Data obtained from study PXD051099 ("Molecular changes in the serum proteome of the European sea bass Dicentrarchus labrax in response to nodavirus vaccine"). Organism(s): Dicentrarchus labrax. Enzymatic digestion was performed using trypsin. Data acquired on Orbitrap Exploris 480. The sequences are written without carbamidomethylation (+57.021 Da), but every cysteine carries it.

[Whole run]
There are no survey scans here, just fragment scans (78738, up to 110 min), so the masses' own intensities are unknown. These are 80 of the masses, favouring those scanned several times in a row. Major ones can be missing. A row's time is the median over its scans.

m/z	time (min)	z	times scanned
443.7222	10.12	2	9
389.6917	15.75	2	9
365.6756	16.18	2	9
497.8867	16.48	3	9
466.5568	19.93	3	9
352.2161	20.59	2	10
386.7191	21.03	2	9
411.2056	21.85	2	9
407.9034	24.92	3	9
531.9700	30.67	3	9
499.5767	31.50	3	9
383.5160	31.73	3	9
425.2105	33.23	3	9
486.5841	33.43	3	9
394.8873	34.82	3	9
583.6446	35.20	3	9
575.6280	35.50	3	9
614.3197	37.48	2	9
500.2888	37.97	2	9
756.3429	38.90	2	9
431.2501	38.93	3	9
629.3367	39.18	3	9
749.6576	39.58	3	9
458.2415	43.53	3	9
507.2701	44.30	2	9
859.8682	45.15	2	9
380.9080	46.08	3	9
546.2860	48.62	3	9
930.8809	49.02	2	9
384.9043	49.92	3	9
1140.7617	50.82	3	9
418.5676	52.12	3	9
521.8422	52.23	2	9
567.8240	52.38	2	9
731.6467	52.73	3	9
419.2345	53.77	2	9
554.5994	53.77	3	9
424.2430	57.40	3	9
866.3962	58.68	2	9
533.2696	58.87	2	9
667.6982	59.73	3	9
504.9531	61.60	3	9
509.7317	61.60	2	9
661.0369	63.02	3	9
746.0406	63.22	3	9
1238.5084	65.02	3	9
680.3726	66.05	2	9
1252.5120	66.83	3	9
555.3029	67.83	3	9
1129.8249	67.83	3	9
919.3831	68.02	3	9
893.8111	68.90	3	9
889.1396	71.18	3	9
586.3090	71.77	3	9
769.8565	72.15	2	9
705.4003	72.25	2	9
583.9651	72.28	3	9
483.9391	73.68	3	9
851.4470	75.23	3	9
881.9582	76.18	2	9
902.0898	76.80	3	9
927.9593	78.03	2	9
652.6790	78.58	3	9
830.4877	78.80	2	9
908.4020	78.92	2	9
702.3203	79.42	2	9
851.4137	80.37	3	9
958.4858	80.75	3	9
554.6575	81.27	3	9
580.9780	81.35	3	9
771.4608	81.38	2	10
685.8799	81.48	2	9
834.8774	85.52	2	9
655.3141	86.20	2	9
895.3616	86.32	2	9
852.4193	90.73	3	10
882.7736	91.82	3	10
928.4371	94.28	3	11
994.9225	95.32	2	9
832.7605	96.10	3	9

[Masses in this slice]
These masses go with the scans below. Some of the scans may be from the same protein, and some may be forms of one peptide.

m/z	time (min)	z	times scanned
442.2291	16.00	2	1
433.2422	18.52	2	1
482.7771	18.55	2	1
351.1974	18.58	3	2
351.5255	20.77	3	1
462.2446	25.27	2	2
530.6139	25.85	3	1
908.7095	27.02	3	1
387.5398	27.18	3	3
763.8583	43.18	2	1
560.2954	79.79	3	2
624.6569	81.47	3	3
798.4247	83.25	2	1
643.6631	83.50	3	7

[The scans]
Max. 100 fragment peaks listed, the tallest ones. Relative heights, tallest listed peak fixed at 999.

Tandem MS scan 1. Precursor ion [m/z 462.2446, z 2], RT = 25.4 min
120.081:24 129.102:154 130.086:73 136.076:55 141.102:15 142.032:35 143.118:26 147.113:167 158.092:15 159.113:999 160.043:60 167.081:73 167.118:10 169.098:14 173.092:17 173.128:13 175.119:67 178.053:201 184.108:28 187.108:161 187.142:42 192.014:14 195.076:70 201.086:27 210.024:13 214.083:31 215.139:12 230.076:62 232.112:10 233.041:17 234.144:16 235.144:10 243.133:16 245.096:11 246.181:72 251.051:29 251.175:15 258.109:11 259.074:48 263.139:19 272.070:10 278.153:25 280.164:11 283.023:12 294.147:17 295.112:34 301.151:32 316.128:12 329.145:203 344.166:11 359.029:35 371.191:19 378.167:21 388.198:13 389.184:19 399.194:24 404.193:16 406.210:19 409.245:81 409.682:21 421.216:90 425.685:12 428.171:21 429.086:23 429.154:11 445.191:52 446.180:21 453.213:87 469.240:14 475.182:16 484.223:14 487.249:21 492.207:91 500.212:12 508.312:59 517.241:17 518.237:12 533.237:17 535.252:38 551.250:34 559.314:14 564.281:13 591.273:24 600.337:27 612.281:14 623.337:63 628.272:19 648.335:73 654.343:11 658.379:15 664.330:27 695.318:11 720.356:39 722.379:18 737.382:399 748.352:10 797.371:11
Matches:
#1 SVNDVYVK, 99%
Peak identities:
* 159.11 = a2
* 737.38 = y6
* 329.15 = internal VND
* 147.11 = y1
* 187.11 = b2
* 129.10 = y1-H2O
* 492.21 = internal NDVY
* 409.25 = y3
* 130.09 = y1-NH3
* 246.18 = y2
* 623.34 = y5
* 230.08 = internal ND
* 508.31 = y4
* 136.08 = Y immonium
* 720.36 = y6-NH3
* 301.15 = b3
* 378.17 = internal DVY
* 263.14 = internal VY
* 169.10 = b2-H2O
* 235.14 = internal VY-CO

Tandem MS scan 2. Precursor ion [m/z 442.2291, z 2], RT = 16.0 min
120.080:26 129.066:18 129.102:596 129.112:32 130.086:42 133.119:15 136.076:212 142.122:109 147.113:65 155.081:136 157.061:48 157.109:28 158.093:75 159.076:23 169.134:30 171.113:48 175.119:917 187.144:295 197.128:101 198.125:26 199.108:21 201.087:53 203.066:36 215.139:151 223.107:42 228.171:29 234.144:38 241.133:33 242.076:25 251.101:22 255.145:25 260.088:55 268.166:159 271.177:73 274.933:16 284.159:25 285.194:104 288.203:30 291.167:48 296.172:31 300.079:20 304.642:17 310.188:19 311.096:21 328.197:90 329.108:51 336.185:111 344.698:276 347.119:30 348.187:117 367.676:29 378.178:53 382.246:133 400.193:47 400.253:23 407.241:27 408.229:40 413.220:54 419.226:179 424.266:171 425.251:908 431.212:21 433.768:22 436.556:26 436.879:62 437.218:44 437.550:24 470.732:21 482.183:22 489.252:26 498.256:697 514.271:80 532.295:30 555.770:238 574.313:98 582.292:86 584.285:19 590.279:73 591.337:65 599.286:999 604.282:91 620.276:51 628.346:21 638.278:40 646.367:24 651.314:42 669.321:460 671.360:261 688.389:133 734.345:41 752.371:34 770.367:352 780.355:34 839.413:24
Matches:
#1 ITSYAGGSK, 99%
Peak identities:
* 129.10 = y1-H2O
* 669.32 = y7
* 770.37 = y8
* 187.14 = a2
* 136.08 = Y immonium
* 419.23 = y5
* 215.14 = b2
* 348.19 = y4
* 197.13 = b2-H2O
* 582.29 = y6
* 147.11 = y1
* 291.17 = y3
* 651.31 = y7-H2O
* 130.09 = y1-NH3
* 234.14 = y2
* 284.16 = b3-H2O

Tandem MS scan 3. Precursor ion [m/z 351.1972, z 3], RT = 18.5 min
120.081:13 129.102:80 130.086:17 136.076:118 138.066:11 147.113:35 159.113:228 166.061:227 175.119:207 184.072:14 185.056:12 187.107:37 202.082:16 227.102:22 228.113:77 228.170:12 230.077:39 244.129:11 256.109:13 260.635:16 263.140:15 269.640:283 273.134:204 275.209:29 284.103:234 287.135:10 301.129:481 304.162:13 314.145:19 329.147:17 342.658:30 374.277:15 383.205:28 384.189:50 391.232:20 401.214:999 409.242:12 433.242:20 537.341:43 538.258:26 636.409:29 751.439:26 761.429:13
Relative to scan 1, the neutral mass is about 128.10 Da heavier. Shared peaks include scan 1's b2 and y1. Shifted by that mass: that scan's y2 to 374.28 (y3 here), y3 to 537.34 (y4 here), y4 to 636.41 (y5 here), y5 to 751.44 (y6 here).
Matches:
#1 SVNDVYVKK, 99%
Peak identities:
* 159.11 = a2
* 136.08 = Y immonium
* 129.10 = y1-H2O
* 537.34 = y4
* 187.11 = b2
* 147.11 = y1
* 275.21 = y2
* 636.41 = y5
* 751.44 = y6
* 433.24 = y7^2+
* 130.09 = y1-NH3
* 374.28 = y3

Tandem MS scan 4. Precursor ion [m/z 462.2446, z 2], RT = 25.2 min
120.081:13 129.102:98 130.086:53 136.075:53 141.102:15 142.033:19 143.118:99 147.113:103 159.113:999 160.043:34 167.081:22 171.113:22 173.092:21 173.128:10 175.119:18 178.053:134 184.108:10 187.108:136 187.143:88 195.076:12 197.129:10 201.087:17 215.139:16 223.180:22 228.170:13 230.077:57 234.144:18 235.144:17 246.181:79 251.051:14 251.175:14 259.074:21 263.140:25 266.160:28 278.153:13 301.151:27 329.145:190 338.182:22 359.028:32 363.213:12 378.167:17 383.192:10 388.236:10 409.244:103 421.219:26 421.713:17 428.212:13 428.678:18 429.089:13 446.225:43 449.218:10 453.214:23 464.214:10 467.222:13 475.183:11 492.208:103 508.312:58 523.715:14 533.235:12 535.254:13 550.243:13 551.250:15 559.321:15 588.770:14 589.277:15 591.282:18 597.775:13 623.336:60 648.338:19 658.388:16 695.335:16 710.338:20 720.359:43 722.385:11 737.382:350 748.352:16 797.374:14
The same precursor as scan 1 and at about the same time. Recurring here: scan 1's b2, b3, y1, y2, y3, y4, y5 and y6.
Matches:
#1 SVNDVYVK, 99%
Peak identities:
* 159.11 = a2
* 737.38 = y6
* 329.15 = internal VND
* 187.11 = b2
* 409.24 = y3
* 147.11 = y1
* 492.21 = internal NDVY
* 129.10 = y1-H2O
* 246.18 = y2
* 623.34 = y5
* 508.31 = y4
* 230.08 = internal ND
* 136.08 = Y immonium
* 130.09 = y1-NH3
* 720.36 = y6-NH3
* 301.15 = b3
* 263.14 = internal VY
* 378.17 = internal DVY
* 235.14 = internal VY-CO
* 428.21 = internal VNDV
* 228.17 = y2-H2O

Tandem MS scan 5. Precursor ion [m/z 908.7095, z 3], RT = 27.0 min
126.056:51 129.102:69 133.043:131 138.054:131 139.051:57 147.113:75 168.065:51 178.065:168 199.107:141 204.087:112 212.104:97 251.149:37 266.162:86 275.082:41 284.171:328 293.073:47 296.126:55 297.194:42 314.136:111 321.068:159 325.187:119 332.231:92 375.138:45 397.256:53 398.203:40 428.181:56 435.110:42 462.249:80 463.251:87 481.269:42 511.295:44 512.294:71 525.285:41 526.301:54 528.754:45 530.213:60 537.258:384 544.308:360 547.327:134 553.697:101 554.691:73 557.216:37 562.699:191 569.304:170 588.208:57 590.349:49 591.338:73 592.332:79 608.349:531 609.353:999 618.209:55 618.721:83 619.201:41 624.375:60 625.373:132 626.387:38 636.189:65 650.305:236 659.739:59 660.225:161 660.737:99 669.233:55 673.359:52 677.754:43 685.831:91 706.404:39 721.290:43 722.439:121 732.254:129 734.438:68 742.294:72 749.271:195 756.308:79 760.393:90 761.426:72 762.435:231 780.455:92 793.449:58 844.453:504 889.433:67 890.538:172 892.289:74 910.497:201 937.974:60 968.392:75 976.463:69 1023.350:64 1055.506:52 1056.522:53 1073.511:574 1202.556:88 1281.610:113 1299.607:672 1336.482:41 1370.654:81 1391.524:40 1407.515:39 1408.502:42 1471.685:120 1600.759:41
Matches:
#1 CCNSNLCNTETAPEPSESEPN[Deamidated]GKK, 95%
Peak identities:
* 1299.61 = y12
* 1073.51 = y10
* 537.26 = y10^2+
* 544.31 = y5
* 650.31 = y12^2+
* 749.27 = b6
* 321.07 = b2
* 133.04 = a1
* 732.25 = b6-NH3
* 1471.69 = y14
* 1281.61 = y12-H2O
* 314.14 = internal EPS
* 332.23 = y3
* 685.83 = y13^2+
* 760.39 = y7
* 1202.56 = y11
* 1370.65 = y13
* 147.11 = y1
* 892.29 = b7-NH3
* 976.46 = y9
* 129.10 = y1-H2O
* 889.43 = y8
* 636.19 = b5
* 1023.35 = b8
* 530.21 = internal PSESE
* 296.13 = internal EPS-H2O
* 673.36 = y6
* 1055.51 = y10-H2O
* 293.07 = a2
* 528.75 = y10-NH3^2+
* 1408.50 = b12-NH3
* 435.11 = b3
* 1600.76 = y15
* 1336.48 = b11-H2O
* 398.20 = internal PN[Deamidated]GK
* 1407.52 = b12-H2O

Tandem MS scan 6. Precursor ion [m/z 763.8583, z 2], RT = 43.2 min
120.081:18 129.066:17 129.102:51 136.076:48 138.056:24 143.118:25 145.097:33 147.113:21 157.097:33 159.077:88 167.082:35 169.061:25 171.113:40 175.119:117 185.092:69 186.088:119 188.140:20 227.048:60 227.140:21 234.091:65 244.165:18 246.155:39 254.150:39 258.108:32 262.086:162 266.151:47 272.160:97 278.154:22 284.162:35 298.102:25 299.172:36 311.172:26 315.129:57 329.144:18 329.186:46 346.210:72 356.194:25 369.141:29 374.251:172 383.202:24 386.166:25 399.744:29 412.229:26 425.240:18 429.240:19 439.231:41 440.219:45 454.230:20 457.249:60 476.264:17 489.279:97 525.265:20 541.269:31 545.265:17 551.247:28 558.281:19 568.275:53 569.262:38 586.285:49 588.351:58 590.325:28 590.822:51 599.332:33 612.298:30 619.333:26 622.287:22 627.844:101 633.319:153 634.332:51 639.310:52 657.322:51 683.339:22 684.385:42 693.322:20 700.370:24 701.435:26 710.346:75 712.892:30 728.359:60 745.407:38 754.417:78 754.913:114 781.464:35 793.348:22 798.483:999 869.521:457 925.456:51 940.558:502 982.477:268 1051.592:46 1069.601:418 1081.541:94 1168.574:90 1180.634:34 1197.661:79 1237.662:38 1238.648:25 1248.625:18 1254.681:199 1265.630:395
Matches:
#1 TCPSVGYQCSVLR, 99%
Peak identities:
* 1265.63 = y11
* 982.48 = y8
* 262.09 = b2
* 633.32 = y11^2+
* 175.12 = y1
* 1081.54 = y9
* 1168.57 = y10
* 234.09 = a2
* 634.33 = y5
* 925.46 = y7
* 136.08 = Y immonium
* 266.15 = internal PSV-H2O
* 284.16 = internal PSV
* 454.23 = y7-H2O^2+

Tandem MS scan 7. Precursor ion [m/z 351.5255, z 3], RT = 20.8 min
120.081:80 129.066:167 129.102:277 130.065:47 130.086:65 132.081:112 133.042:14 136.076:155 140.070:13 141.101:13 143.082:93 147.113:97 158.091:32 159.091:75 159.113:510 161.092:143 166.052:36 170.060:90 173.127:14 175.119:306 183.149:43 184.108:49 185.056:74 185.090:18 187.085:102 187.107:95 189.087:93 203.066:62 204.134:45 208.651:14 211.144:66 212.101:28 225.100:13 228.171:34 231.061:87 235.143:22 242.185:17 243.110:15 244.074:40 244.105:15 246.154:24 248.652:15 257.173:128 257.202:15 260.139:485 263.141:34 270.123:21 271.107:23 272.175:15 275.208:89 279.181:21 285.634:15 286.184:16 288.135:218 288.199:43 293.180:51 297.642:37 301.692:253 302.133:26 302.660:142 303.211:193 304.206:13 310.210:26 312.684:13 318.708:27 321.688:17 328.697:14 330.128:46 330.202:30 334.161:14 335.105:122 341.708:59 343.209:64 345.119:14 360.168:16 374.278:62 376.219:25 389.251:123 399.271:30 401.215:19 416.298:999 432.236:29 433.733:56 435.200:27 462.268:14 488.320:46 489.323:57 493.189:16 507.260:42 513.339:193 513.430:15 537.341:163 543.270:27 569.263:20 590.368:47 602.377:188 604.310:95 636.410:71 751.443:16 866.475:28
Relative to scan 3, the neutral mass is about 0.98 Da heavier. The peaks in common include scan 3's b2, y1, y2, y3, y4, y5 and y6. Shifted by that mass, divided by the ion's charge: scan 3's y7^2+ to 433.73.
Matches:
#1 SVN[Deamidated]DVYVKK, 95%
Peak identities:
* 159.11 = a2
* 129.10 = y1-H2O
* 537.34 = y4
* 136.08 = Y immonium
* 147.11 = y1
* 187.11 = b2
* 275.21 = y2
* 636.41 = y5
* 130.09 = y1-NH3
* 374.28 = y3
* 433.73 = y7^2+
* 866.48 = y7
* 318.71 = y5^2+
* 302.13 = b3
* 376.22 = y6^2+
* 751.44 = y6

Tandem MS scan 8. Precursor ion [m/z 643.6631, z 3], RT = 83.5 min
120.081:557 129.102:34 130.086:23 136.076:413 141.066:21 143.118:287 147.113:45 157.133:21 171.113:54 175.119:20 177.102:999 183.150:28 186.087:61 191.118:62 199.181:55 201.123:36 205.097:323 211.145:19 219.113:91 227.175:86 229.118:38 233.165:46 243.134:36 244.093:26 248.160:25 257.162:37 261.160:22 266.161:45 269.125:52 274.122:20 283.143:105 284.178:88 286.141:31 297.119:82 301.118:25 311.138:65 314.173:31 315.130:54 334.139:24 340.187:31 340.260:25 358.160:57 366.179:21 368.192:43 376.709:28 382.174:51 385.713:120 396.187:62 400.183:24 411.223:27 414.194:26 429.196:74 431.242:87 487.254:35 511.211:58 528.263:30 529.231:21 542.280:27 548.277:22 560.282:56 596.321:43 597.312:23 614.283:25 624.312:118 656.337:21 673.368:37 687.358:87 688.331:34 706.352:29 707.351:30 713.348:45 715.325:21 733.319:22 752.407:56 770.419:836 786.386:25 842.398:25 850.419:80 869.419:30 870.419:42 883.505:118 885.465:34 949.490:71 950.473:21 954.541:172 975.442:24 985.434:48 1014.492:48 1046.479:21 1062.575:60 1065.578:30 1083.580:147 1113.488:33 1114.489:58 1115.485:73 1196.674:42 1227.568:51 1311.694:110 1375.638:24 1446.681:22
Matches:
#1 GFEGGAVDLEAIPLEFHK, 99%
Peak identities:
* 177.10 = a2
* 770.42 = y6
* 120.08 = F immonium
* 205.10 = b2
* 954.54 = y8
* 1083.58 = y9
* 385.71 = y6^2+
* 624.31 = internal PLEFH
* 883.51 = y7
* 1311.69 = y11
* 431.24 = y3
* 429.20 = internal DLEA
* 186.09 = internal GGA
* 358.16 = internal DLE
* 560.28 = y4
* 752.41 = y6-H2O
* 315.13 = internal EGGA
* 266.16 = y2-H2O
* 147.11 = y1
* 1196.67 = y10
* 229.12 = internal DL
* 673.37 = y5
* 243.13 = internal LE
* 201.12 = internal DL-CO
* 487.25 = internal PLEF
* 129.10 = y1-H2O
* 314.17 = internal LEA
* 286.14 = internal AVD
* 340.19 = internal PLE
* 1065.58 = y9-H2O
* 376.71 = y6-H2O^2+
* 183.15 = internal IP-CO
* 244.09 = internal EGG
* 334.14 = b3
* 975.44 = b10
* 130.09 = y1-NH3
* 733.32 = b8
* 1046.48 = b11
* 656.34 = y5-NH3
* 211.15 = internal IP
Another precursor seems to contribute: GIYFAFLEDYGTHYTK [z=3] - b2 171.11, y2 248.16, y3 411.22, y6 706.35, y7 869.42, y9 1113.49

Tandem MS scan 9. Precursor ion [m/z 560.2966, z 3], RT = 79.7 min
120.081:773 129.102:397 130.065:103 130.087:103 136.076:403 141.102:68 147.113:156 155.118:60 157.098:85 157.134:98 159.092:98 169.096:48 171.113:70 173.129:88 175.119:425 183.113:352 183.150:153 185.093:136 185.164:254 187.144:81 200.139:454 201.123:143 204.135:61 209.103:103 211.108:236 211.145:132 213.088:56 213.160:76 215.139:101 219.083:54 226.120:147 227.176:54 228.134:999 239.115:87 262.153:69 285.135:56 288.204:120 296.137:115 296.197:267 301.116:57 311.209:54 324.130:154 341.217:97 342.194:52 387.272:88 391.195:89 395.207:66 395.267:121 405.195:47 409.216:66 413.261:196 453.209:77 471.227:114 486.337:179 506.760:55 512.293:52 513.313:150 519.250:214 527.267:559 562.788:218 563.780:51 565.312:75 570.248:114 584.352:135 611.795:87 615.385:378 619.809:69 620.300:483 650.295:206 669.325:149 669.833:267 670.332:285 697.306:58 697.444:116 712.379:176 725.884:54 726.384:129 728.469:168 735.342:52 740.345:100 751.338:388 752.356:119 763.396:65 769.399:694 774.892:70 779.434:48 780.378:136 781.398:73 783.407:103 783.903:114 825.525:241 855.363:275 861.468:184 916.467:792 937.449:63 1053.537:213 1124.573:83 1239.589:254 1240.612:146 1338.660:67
Matches:
#1 LNIVN[Deamidated]AHFGFNLYR, 98%
Peak identities:
* 228.13 = b2
* 916.47 = y7
* 120.08 = F immonium
* 769.40 = y6
* 527.27 = y8^2+
* 620.30 = y10^2+
* 200.14 = a2
* 175.12 = y1
* 136.08 = Y immonium
* 670.33 = y11^2+ isotope
* 669.83 = y11^2+
* 1239.59 = y10
* 185.16 = internal IV-CO
* 211.11 = b2-NH3
* 562.79 = y9^2+
* 1053.54 = y8
* 712.38 = y5
* 324.13 = internal N[Deamidated]AH
* 726.38 = y12^2+
* 783.90 = y13^2+ isotope
* 783.41 = y13^2+
* 209.10 = internal AH
* 341.22 = b3
* 391.20 = internal NLY
* 1124.57 = y9
* 213.16 = internal IV
* 565.31 = y4
* 774.89 = y13-NH3^2+
* 1338.66 = y11
* 285.14 = internal HF

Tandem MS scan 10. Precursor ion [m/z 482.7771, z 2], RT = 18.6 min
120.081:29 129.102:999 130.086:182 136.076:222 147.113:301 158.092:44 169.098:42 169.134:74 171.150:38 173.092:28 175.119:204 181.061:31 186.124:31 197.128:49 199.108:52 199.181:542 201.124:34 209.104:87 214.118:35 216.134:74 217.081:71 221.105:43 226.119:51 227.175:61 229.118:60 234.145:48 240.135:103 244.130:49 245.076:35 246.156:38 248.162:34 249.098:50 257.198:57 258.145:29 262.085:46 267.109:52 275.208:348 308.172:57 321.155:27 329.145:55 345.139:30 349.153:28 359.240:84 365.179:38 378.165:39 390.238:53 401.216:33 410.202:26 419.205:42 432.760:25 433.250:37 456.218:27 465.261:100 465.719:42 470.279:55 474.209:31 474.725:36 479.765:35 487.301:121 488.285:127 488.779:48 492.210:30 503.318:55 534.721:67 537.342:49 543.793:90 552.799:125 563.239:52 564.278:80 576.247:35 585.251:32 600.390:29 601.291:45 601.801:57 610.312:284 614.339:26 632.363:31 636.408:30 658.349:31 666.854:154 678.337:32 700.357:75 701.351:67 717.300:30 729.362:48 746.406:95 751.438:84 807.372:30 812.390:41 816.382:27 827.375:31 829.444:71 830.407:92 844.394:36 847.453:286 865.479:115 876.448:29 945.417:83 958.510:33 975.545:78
Relative to scan 3, the neutral mass is about 87.03 Da lighter. Recurring here: scan 3's y1, y2, y4, y5 and y6.
Matches:
#1 VNDVYVKK, 99%
Peak identities:
* 129.10 = y1-H2O
* 275.21 = y2
* 147.11 = y1
* 136.08 = Y immonium
* 130.09 = y1-NH3
* 865.48 = y7
* 751.44 = y6
* 257.20 = y2-H2O
* 329.15 = b3
* 537.34 = y4
* 378.17 = internal DVY
* 214.12 = b2
* 186.12 = a2
* 636.41 = y5
* 492.21 = internal NDVY
* 410.20 = b4-H2O

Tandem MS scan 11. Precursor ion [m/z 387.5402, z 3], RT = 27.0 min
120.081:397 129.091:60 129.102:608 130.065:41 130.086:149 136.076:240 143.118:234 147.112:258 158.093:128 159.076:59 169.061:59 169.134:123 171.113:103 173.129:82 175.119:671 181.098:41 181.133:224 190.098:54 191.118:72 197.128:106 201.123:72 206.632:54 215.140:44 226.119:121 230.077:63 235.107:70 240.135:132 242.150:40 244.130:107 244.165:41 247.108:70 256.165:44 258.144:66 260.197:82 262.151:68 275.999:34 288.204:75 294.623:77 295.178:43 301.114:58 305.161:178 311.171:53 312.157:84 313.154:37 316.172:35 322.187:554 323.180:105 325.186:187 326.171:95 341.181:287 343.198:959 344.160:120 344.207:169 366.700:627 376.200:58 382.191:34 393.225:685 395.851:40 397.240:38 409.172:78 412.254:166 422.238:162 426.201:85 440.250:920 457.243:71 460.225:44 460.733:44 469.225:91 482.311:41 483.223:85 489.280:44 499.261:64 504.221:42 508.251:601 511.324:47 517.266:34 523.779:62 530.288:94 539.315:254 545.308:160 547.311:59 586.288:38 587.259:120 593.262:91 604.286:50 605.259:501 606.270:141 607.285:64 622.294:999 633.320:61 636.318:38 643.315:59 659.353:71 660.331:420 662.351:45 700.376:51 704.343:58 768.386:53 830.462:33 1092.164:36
Matches:
#1 KDVPVNDAFR, 99%
Peak identities:
* 622.29 = y5
* 343.20 = b3
* 440.25 = b4
* 393.23 = y3
* 175.12 = y1
* 508.25 = y4
* 322.19 = y2
* 120.08 = F immonium
* 539.32 = b5
* 325.19 = b3-H2O
* 305.16 = y2-NH3
* 412.25 = a4
* 422.24 = b4-H2O
* 158.09 = y1-NH3
* 169.13 = internal VP-CO
* 226.12 = b2-H2O
* 244.13 = b2
* 197.13 = internal VP
* 326.17 = b3-NH3
* 426.20 = internal PVND
* 312.16 = internal DVP
* 230.08 = internal ND
* 376.20 = y3-NH3
* 704.34 = y6-NH3
* 301.11 = internal NDA
* 768.39 = b7
* 311.17 = internal PVN
* 604.29 = y5-H2O
* 511.32 = a5

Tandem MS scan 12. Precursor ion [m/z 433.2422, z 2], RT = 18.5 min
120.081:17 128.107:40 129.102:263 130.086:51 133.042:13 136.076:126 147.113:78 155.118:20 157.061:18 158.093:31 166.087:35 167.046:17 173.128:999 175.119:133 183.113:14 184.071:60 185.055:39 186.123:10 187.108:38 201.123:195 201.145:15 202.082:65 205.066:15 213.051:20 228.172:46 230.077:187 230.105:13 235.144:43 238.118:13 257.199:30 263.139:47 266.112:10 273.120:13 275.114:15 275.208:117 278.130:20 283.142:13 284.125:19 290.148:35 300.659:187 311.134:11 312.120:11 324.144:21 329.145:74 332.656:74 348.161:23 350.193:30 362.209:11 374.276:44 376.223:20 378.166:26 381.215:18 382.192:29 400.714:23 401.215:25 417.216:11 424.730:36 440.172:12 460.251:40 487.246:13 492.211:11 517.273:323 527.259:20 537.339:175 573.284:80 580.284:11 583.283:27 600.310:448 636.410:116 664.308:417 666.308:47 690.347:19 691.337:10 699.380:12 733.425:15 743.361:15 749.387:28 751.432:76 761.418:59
Relative to scan 10, this peptide measures about 99.07 Da lighter. The peaks in common include that scan's y1, y2, y4, y5 and y6. Shifted by that mass: that scan's b3 to 230.08 (b2 here).
Matches:
#1 NDVYVKK, 99%
Peak identities:
* 129.10 = y1-H2O
* 230.08 = b2
* 537.34 = y4
* 136.08 = Y immonium
* 275.21 = y2
* 636.41 = y5
* 147.11 = y1
* 751.43 = y6
* 329.15 = b3
* 202.08 = a2
* 130.09 = y1-NH3
* 374.28 = y3
* 424.73 = precursor-NH3^2+
* 257.20 = y2-H2O
* 378.17 = internal DVY
* 376.22 = y6^2+
* 213.05 = b2-NH3
* 733.43 = y6-H2O
* 492.21 = b4
* 311.13 = b3-H2O
* 312.12 = b3-NH3
* 362.21 = internal VYV

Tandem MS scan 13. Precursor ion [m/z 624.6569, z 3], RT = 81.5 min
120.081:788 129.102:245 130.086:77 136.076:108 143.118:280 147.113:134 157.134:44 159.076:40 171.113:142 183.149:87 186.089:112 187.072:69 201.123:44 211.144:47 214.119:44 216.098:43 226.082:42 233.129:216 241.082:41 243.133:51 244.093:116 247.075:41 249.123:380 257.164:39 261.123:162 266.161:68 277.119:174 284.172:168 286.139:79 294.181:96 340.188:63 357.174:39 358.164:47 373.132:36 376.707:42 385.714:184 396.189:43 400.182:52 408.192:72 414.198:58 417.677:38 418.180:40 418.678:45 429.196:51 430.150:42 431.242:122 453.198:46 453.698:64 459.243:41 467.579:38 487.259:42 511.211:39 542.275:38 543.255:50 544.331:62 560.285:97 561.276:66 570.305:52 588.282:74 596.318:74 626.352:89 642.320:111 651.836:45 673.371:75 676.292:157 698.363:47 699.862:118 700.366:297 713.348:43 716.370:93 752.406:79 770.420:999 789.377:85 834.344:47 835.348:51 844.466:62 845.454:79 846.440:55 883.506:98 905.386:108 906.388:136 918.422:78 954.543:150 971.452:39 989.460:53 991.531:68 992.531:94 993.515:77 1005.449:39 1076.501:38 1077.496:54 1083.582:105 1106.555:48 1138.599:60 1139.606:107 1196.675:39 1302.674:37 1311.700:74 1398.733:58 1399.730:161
Relative to scan 8, this peptide measures about 57.02 Da lighter. The peaks in common include scan 8's y5, y6, y6^2+, y7, y8, y9, y10 and y11. Shifted by that mass: that scan's b3 to 277.12 (b2 here), b8 to 676.29 (b7 here), b10 to 918.42 (b9 here), b11 to 989.46 (b10 here).
Matches:
#1 FEGGAVDLEAIPLEFHK, 99%
Peak identities:
* 770.42 = y6
* 120.08 = F immonium
* 249.12 = a2
* 143.12 = internal AV-CO
* 129.10 = y1-H2O
* 385.71 = y6^2+
* 277.12 = b2
* 284.17 = y2
* 676.29 = b7
* 954.54 = y8
* 171.11 = internal AV
* 147.11 = y1
* 431.24 = y3
* 244.09 = internal EGG
* 186.09 = internal GGA
* 1083.58 = y9
* 883.51 = y7
* 560.29 = y4
* 183.15 = internal IP-CO
* 789.38 = b8
* 286.14 = internal AVD
* 752.41 = y6-H2O
* 918.42 = b9
* 130.09 = y1-NH3
* 673.37 = y5
* 1311.70 = y11
* 187.07 = internal EG
* 266.16 = y2-H2O
* 340.19 = internal PLE
* 989.46 = b10
* 429.20 = internal DLEA
* 243.13 = internal LE
* 543.26 = b6-H2O
* 358.16 = internal DLE
* 211.14 = internal IP
* 376.71 = y6-H2O^2+
* 487.26 = internal PLEF
* 226.08 = internal EGG-H2O
* 159.08 = internal EG-CO
* 971.45 = b10-H2O
* 1196.68 = y10
* 542.28 = y4-H2O

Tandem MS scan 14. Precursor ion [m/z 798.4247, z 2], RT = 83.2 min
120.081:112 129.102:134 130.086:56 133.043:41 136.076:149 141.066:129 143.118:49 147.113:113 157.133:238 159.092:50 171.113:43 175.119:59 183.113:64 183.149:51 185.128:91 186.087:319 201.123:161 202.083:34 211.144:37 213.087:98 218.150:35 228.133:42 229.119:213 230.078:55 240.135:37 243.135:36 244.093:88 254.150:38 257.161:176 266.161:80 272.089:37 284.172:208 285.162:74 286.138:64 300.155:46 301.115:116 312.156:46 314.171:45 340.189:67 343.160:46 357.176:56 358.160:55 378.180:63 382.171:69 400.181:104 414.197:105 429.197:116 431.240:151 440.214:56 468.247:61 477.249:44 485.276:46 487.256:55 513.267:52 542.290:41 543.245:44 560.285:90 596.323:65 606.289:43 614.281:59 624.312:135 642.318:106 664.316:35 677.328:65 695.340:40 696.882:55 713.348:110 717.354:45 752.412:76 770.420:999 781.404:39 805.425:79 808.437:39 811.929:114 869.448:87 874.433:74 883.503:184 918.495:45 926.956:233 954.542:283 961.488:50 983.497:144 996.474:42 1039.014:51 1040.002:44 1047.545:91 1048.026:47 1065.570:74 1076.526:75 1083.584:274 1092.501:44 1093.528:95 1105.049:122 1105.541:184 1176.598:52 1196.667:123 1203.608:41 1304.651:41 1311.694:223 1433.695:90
Relative to scan 13, the neutral mass is about 276.11 Da lighter. Shared peaks include scan 13's y3, y4, y6, y7, y8, y9, y10 and y11. Shifted by that mass: that scan's b7 to 400.18 (b5 here), b8 to 513.27 (b6 here), b10 to 713.35 (b8 here).
Matches:
#1 GGAVDLEAIPLEFHK, 99%
Peak identities:
* 770.42 = y6
* 186.09 = b3
* 954.54 = y8
* 1083.58 = y9
* 1311.69 = y11
* 284.17 = y2
* 883.50 = y7
* 431.24 = y3
* 624.31 = internal PLEFH
* 129.10 = y1-H2O
* 1196.67 = y10
* 429.20 = internal DLEA
* 147.11 = y1
* 120.08 = F immonium
* 713.35 = b8
* 400.18 = b5
* 560.29 = y4
* 266.16 = y2-H2O
* 752.41 = y6-H2O
* 1065.57 = y9-H2O
* 382.17 = b5-H2O
* 340.19 = internal PLE
* 286.14 = internal AVD
* 130.09 = y1-NH3
* 487.26 = internal PLEF
* 358.16 = internal DLE
* 696.88 = y12-H2O^2+
* 513.27 = b6
* 343.16 = internal GAVD
* 485.28 = a6
* 314.17 = internal LEA
* 228.13 = internal GAV
* 542.29 = y9^2+
* 695.34 = b8-H2O

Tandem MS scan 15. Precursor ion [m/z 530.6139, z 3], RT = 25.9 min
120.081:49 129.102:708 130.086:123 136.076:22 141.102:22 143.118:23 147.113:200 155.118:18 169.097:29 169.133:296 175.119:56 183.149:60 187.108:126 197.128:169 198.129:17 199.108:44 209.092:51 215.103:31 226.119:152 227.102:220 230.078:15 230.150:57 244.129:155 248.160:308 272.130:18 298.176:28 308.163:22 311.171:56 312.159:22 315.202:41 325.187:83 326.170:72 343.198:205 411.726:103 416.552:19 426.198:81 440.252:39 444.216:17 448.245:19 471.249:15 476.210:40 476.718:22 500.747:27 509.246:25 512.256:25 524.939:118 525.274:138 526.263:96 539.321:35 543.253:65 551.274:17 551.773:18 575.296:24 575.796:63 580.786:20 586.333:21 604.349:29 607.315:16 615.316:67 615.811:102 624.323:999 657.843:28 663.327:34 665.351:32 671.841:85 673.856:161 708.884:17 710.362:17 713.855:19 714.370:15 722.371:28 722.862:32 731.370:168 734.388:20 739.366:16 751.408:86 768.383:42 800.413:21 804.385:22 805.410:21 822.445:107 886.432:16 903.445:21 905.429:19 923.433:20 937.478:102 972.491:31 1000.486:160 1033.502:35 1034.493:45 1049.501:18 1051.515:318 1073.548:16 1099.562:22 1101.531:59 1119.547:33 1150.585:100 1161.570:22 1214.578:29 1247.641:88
Against scan 11, the neutral mass is about 429.22 Da heavier. Shared peaks include that scan's b2, b3, b4, b5 and b7. Moved by the same mass: that scan's y2 to 751.41 (y6 here), y3 to 822.45 (y7 here), y4 to 937.48 (y8 here), y5 to 1051.52 (y9 here).
Matches:
#1 KDVPVNDAFRAETK, 99%
Peak identities:
* 624.32 = y11^2+
* 129.10 = y1-H2O
* 1051.52 = y9
* 248.16 = y2
* 169.13 = internal VP-CO
* 227.10 = b2-NH3
* 343.20 = b3
* 147.11 = y1
* 197.13 = internal VP
* 731.37 = y13^2+
* 673.86 = y12^2+
* 244.13 = b2
* 226.12 = b2-H2O
* 525.27 = precursor-NH3^3+ isotope
* 187.11 = internal DV-CO
* 130.09 = y1-NH3
* 524.94 = precursor-NH3^3+
* 822.45 = y7
* 411.73 = y7^2+
* 615.81 = y11-NH3^2+
* 937.48 = y8
* 1150.59 = y10
* 526.26 = y9^2+
* 1247.64 = y11
* 751.41 = y6
* 671.84 = b12^2+
* 325.19 = b3-H2O
* 426.20 = internal PVND
* 326.17 = b3-NH3
* 615.32 = y11-H2O^2+
* 575.80 = y10^2+
* 230.15 = y2-H2O
* 311.17 = internal PVN
* 120.08 = F immonium
* 1034.49 = y9-NH3
* 768.38 = b7
* 315.20 = a3
* 440.25 = b4
* 1033.50 = y9-H2O
* 539.32 = b5
* 663.33 = b12-NH3^2+
* 722.86 = y13-NH3^2+
* 215.10 = internal DV
* 722.37 = b13^2+
* 586.33 = y5-H2O
* 734.39 = y6-NH3
* 713.86 = b13-NH3^2+
* 448.25 = y4
* 416.55 = y11^3+
* 607.32 = b11^2+
* 230.08 = internal ND

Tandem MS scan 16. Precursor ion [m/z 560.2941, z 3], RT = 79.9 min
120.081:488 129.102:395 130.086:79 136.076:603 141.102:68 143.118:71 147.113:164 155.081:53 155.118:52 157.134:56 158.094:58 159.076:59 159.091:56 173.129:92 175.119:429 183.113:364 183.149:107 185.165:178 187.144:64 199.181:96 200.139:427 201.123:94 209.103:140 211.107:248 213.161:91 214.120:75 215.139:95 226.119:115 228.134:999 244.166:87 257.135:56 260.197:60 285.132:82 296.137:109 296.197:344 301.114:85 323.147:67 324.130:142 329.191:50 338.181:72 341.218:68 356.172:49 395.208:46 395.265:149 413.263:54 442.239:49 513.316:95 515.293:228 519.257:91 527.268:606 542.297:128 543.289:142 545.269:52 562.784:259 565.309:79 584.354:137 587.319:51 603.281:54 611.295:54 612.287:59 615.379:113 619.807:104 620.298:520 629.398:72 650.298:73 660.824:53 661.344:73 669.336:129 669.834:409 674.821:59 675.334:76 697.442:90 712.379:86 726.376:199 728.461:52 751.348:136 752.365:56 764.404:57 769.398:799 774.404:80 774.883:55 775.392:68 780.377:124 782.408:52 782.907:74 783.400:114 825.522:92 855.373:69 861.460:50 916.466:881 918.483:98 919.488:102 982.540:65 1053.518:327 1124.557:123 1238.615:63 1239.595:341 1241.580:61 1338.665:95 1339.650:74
The same precursor as scan 9 and at about the same time. Shared peaks include that scan's y9, y9^2+, y10, y10^2+, y11, y11^2+, y12^2+ and y13^2+.
Matches:
#1 LNIVN[Deamidated]AHFGFNLYR, 99%
Peak identities:
* 228.13 = b2
* 916.47 = y7
* 769.40 = y6
* 527.27 = y8^2+
* 136.08 = Y immonium
* 620.30 = y10^2+
* 120.08 = F immonium
* 175.12 = y1
* 200.14 = a2
* 669.83 = y11^2+
* 1239.60 = y10
* 1053.52 = y8
* 562.78 = y9^2+
* 211.11 = b2-NH3
* 726.38 = y12^2+
* 185.17 = internal IV-CO
* 324.13 = internal N[Deamidated]AH
* 209.10 = internal AH
* 1124.56 = y9
* 783.40 = y13^2+
* 1338.67 = y11
* 213.16 = internal IV
* 712.38 = y5
* 285.13 = internal HF
* 565.31 = y4
* 338.18 = y2
* 341.22 = b3
* 775.39 = y13-NH3^2+ isotope
* 158.09 = y1-NH3
* 752.37 = y6-NH3
* 774.88 = y13-NH3^2+
* 356.17 = internal AHF

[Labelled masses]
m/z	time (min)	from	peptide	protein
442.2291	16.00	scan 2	ITSYAGGSK	Urokinase plasminogen activator surface receptor (A0A8C4DPT5)
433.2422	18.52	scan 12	NDVYVKK	serpind1
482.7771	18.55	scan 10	VNDVYVKK	serpind1
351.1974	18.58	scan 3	SVNDVYVKK	serpind1
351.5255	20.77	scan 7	SVN[Deamidated]DVYVKK	serpind1
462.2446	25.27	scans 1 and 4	SVNDVYVK	serpind1
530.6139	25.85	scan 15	KDVPVNDAFRAETK	serpind1
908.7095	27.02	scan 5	CCNSNLCNTETAPEPSESEPN[Deamidated]GKK	Urokinase plasminogen activator surface receptor (A0A8C4DPT5)
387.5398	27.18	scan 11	KDVPVNDAFR	serpind1
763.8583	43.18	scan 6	TCPSVGYQCSVLR	Urokinase plasminogen activator surface receptor (A0A8C4DPT5)
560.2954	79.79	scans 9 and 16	LNIVN[Deamidated]AHFGFNLYR	serpind1
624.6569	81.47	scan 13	FEGGAVDLEAIPLEFHK	serpind1
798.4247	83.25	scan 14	GGAVDLEAIPLEFHK	serpind1
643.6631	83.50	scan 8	GFEGGAVDLEAIPLEFHK	serpind1

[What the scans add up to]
- Scans 1, 3, 4, 7, 8, 9, 10, 11, 12, 13, 14, 15 and 16: 10 peptides of Serpin peptidase inhibitor, clade D (heparin cofactor), member 1 (serpind1, A0A8C4F6W7). These scans cover residues 37-54, 131-144 and 225-246 of its 504 residues.
- Scans 2, 5 and 6: 3 peptides of Urokinase plasminogen activator surface receptor (LOC127366580, A0A8C4DPT5). These scans cover residues 36-57 and 90-113 of its 206 residues.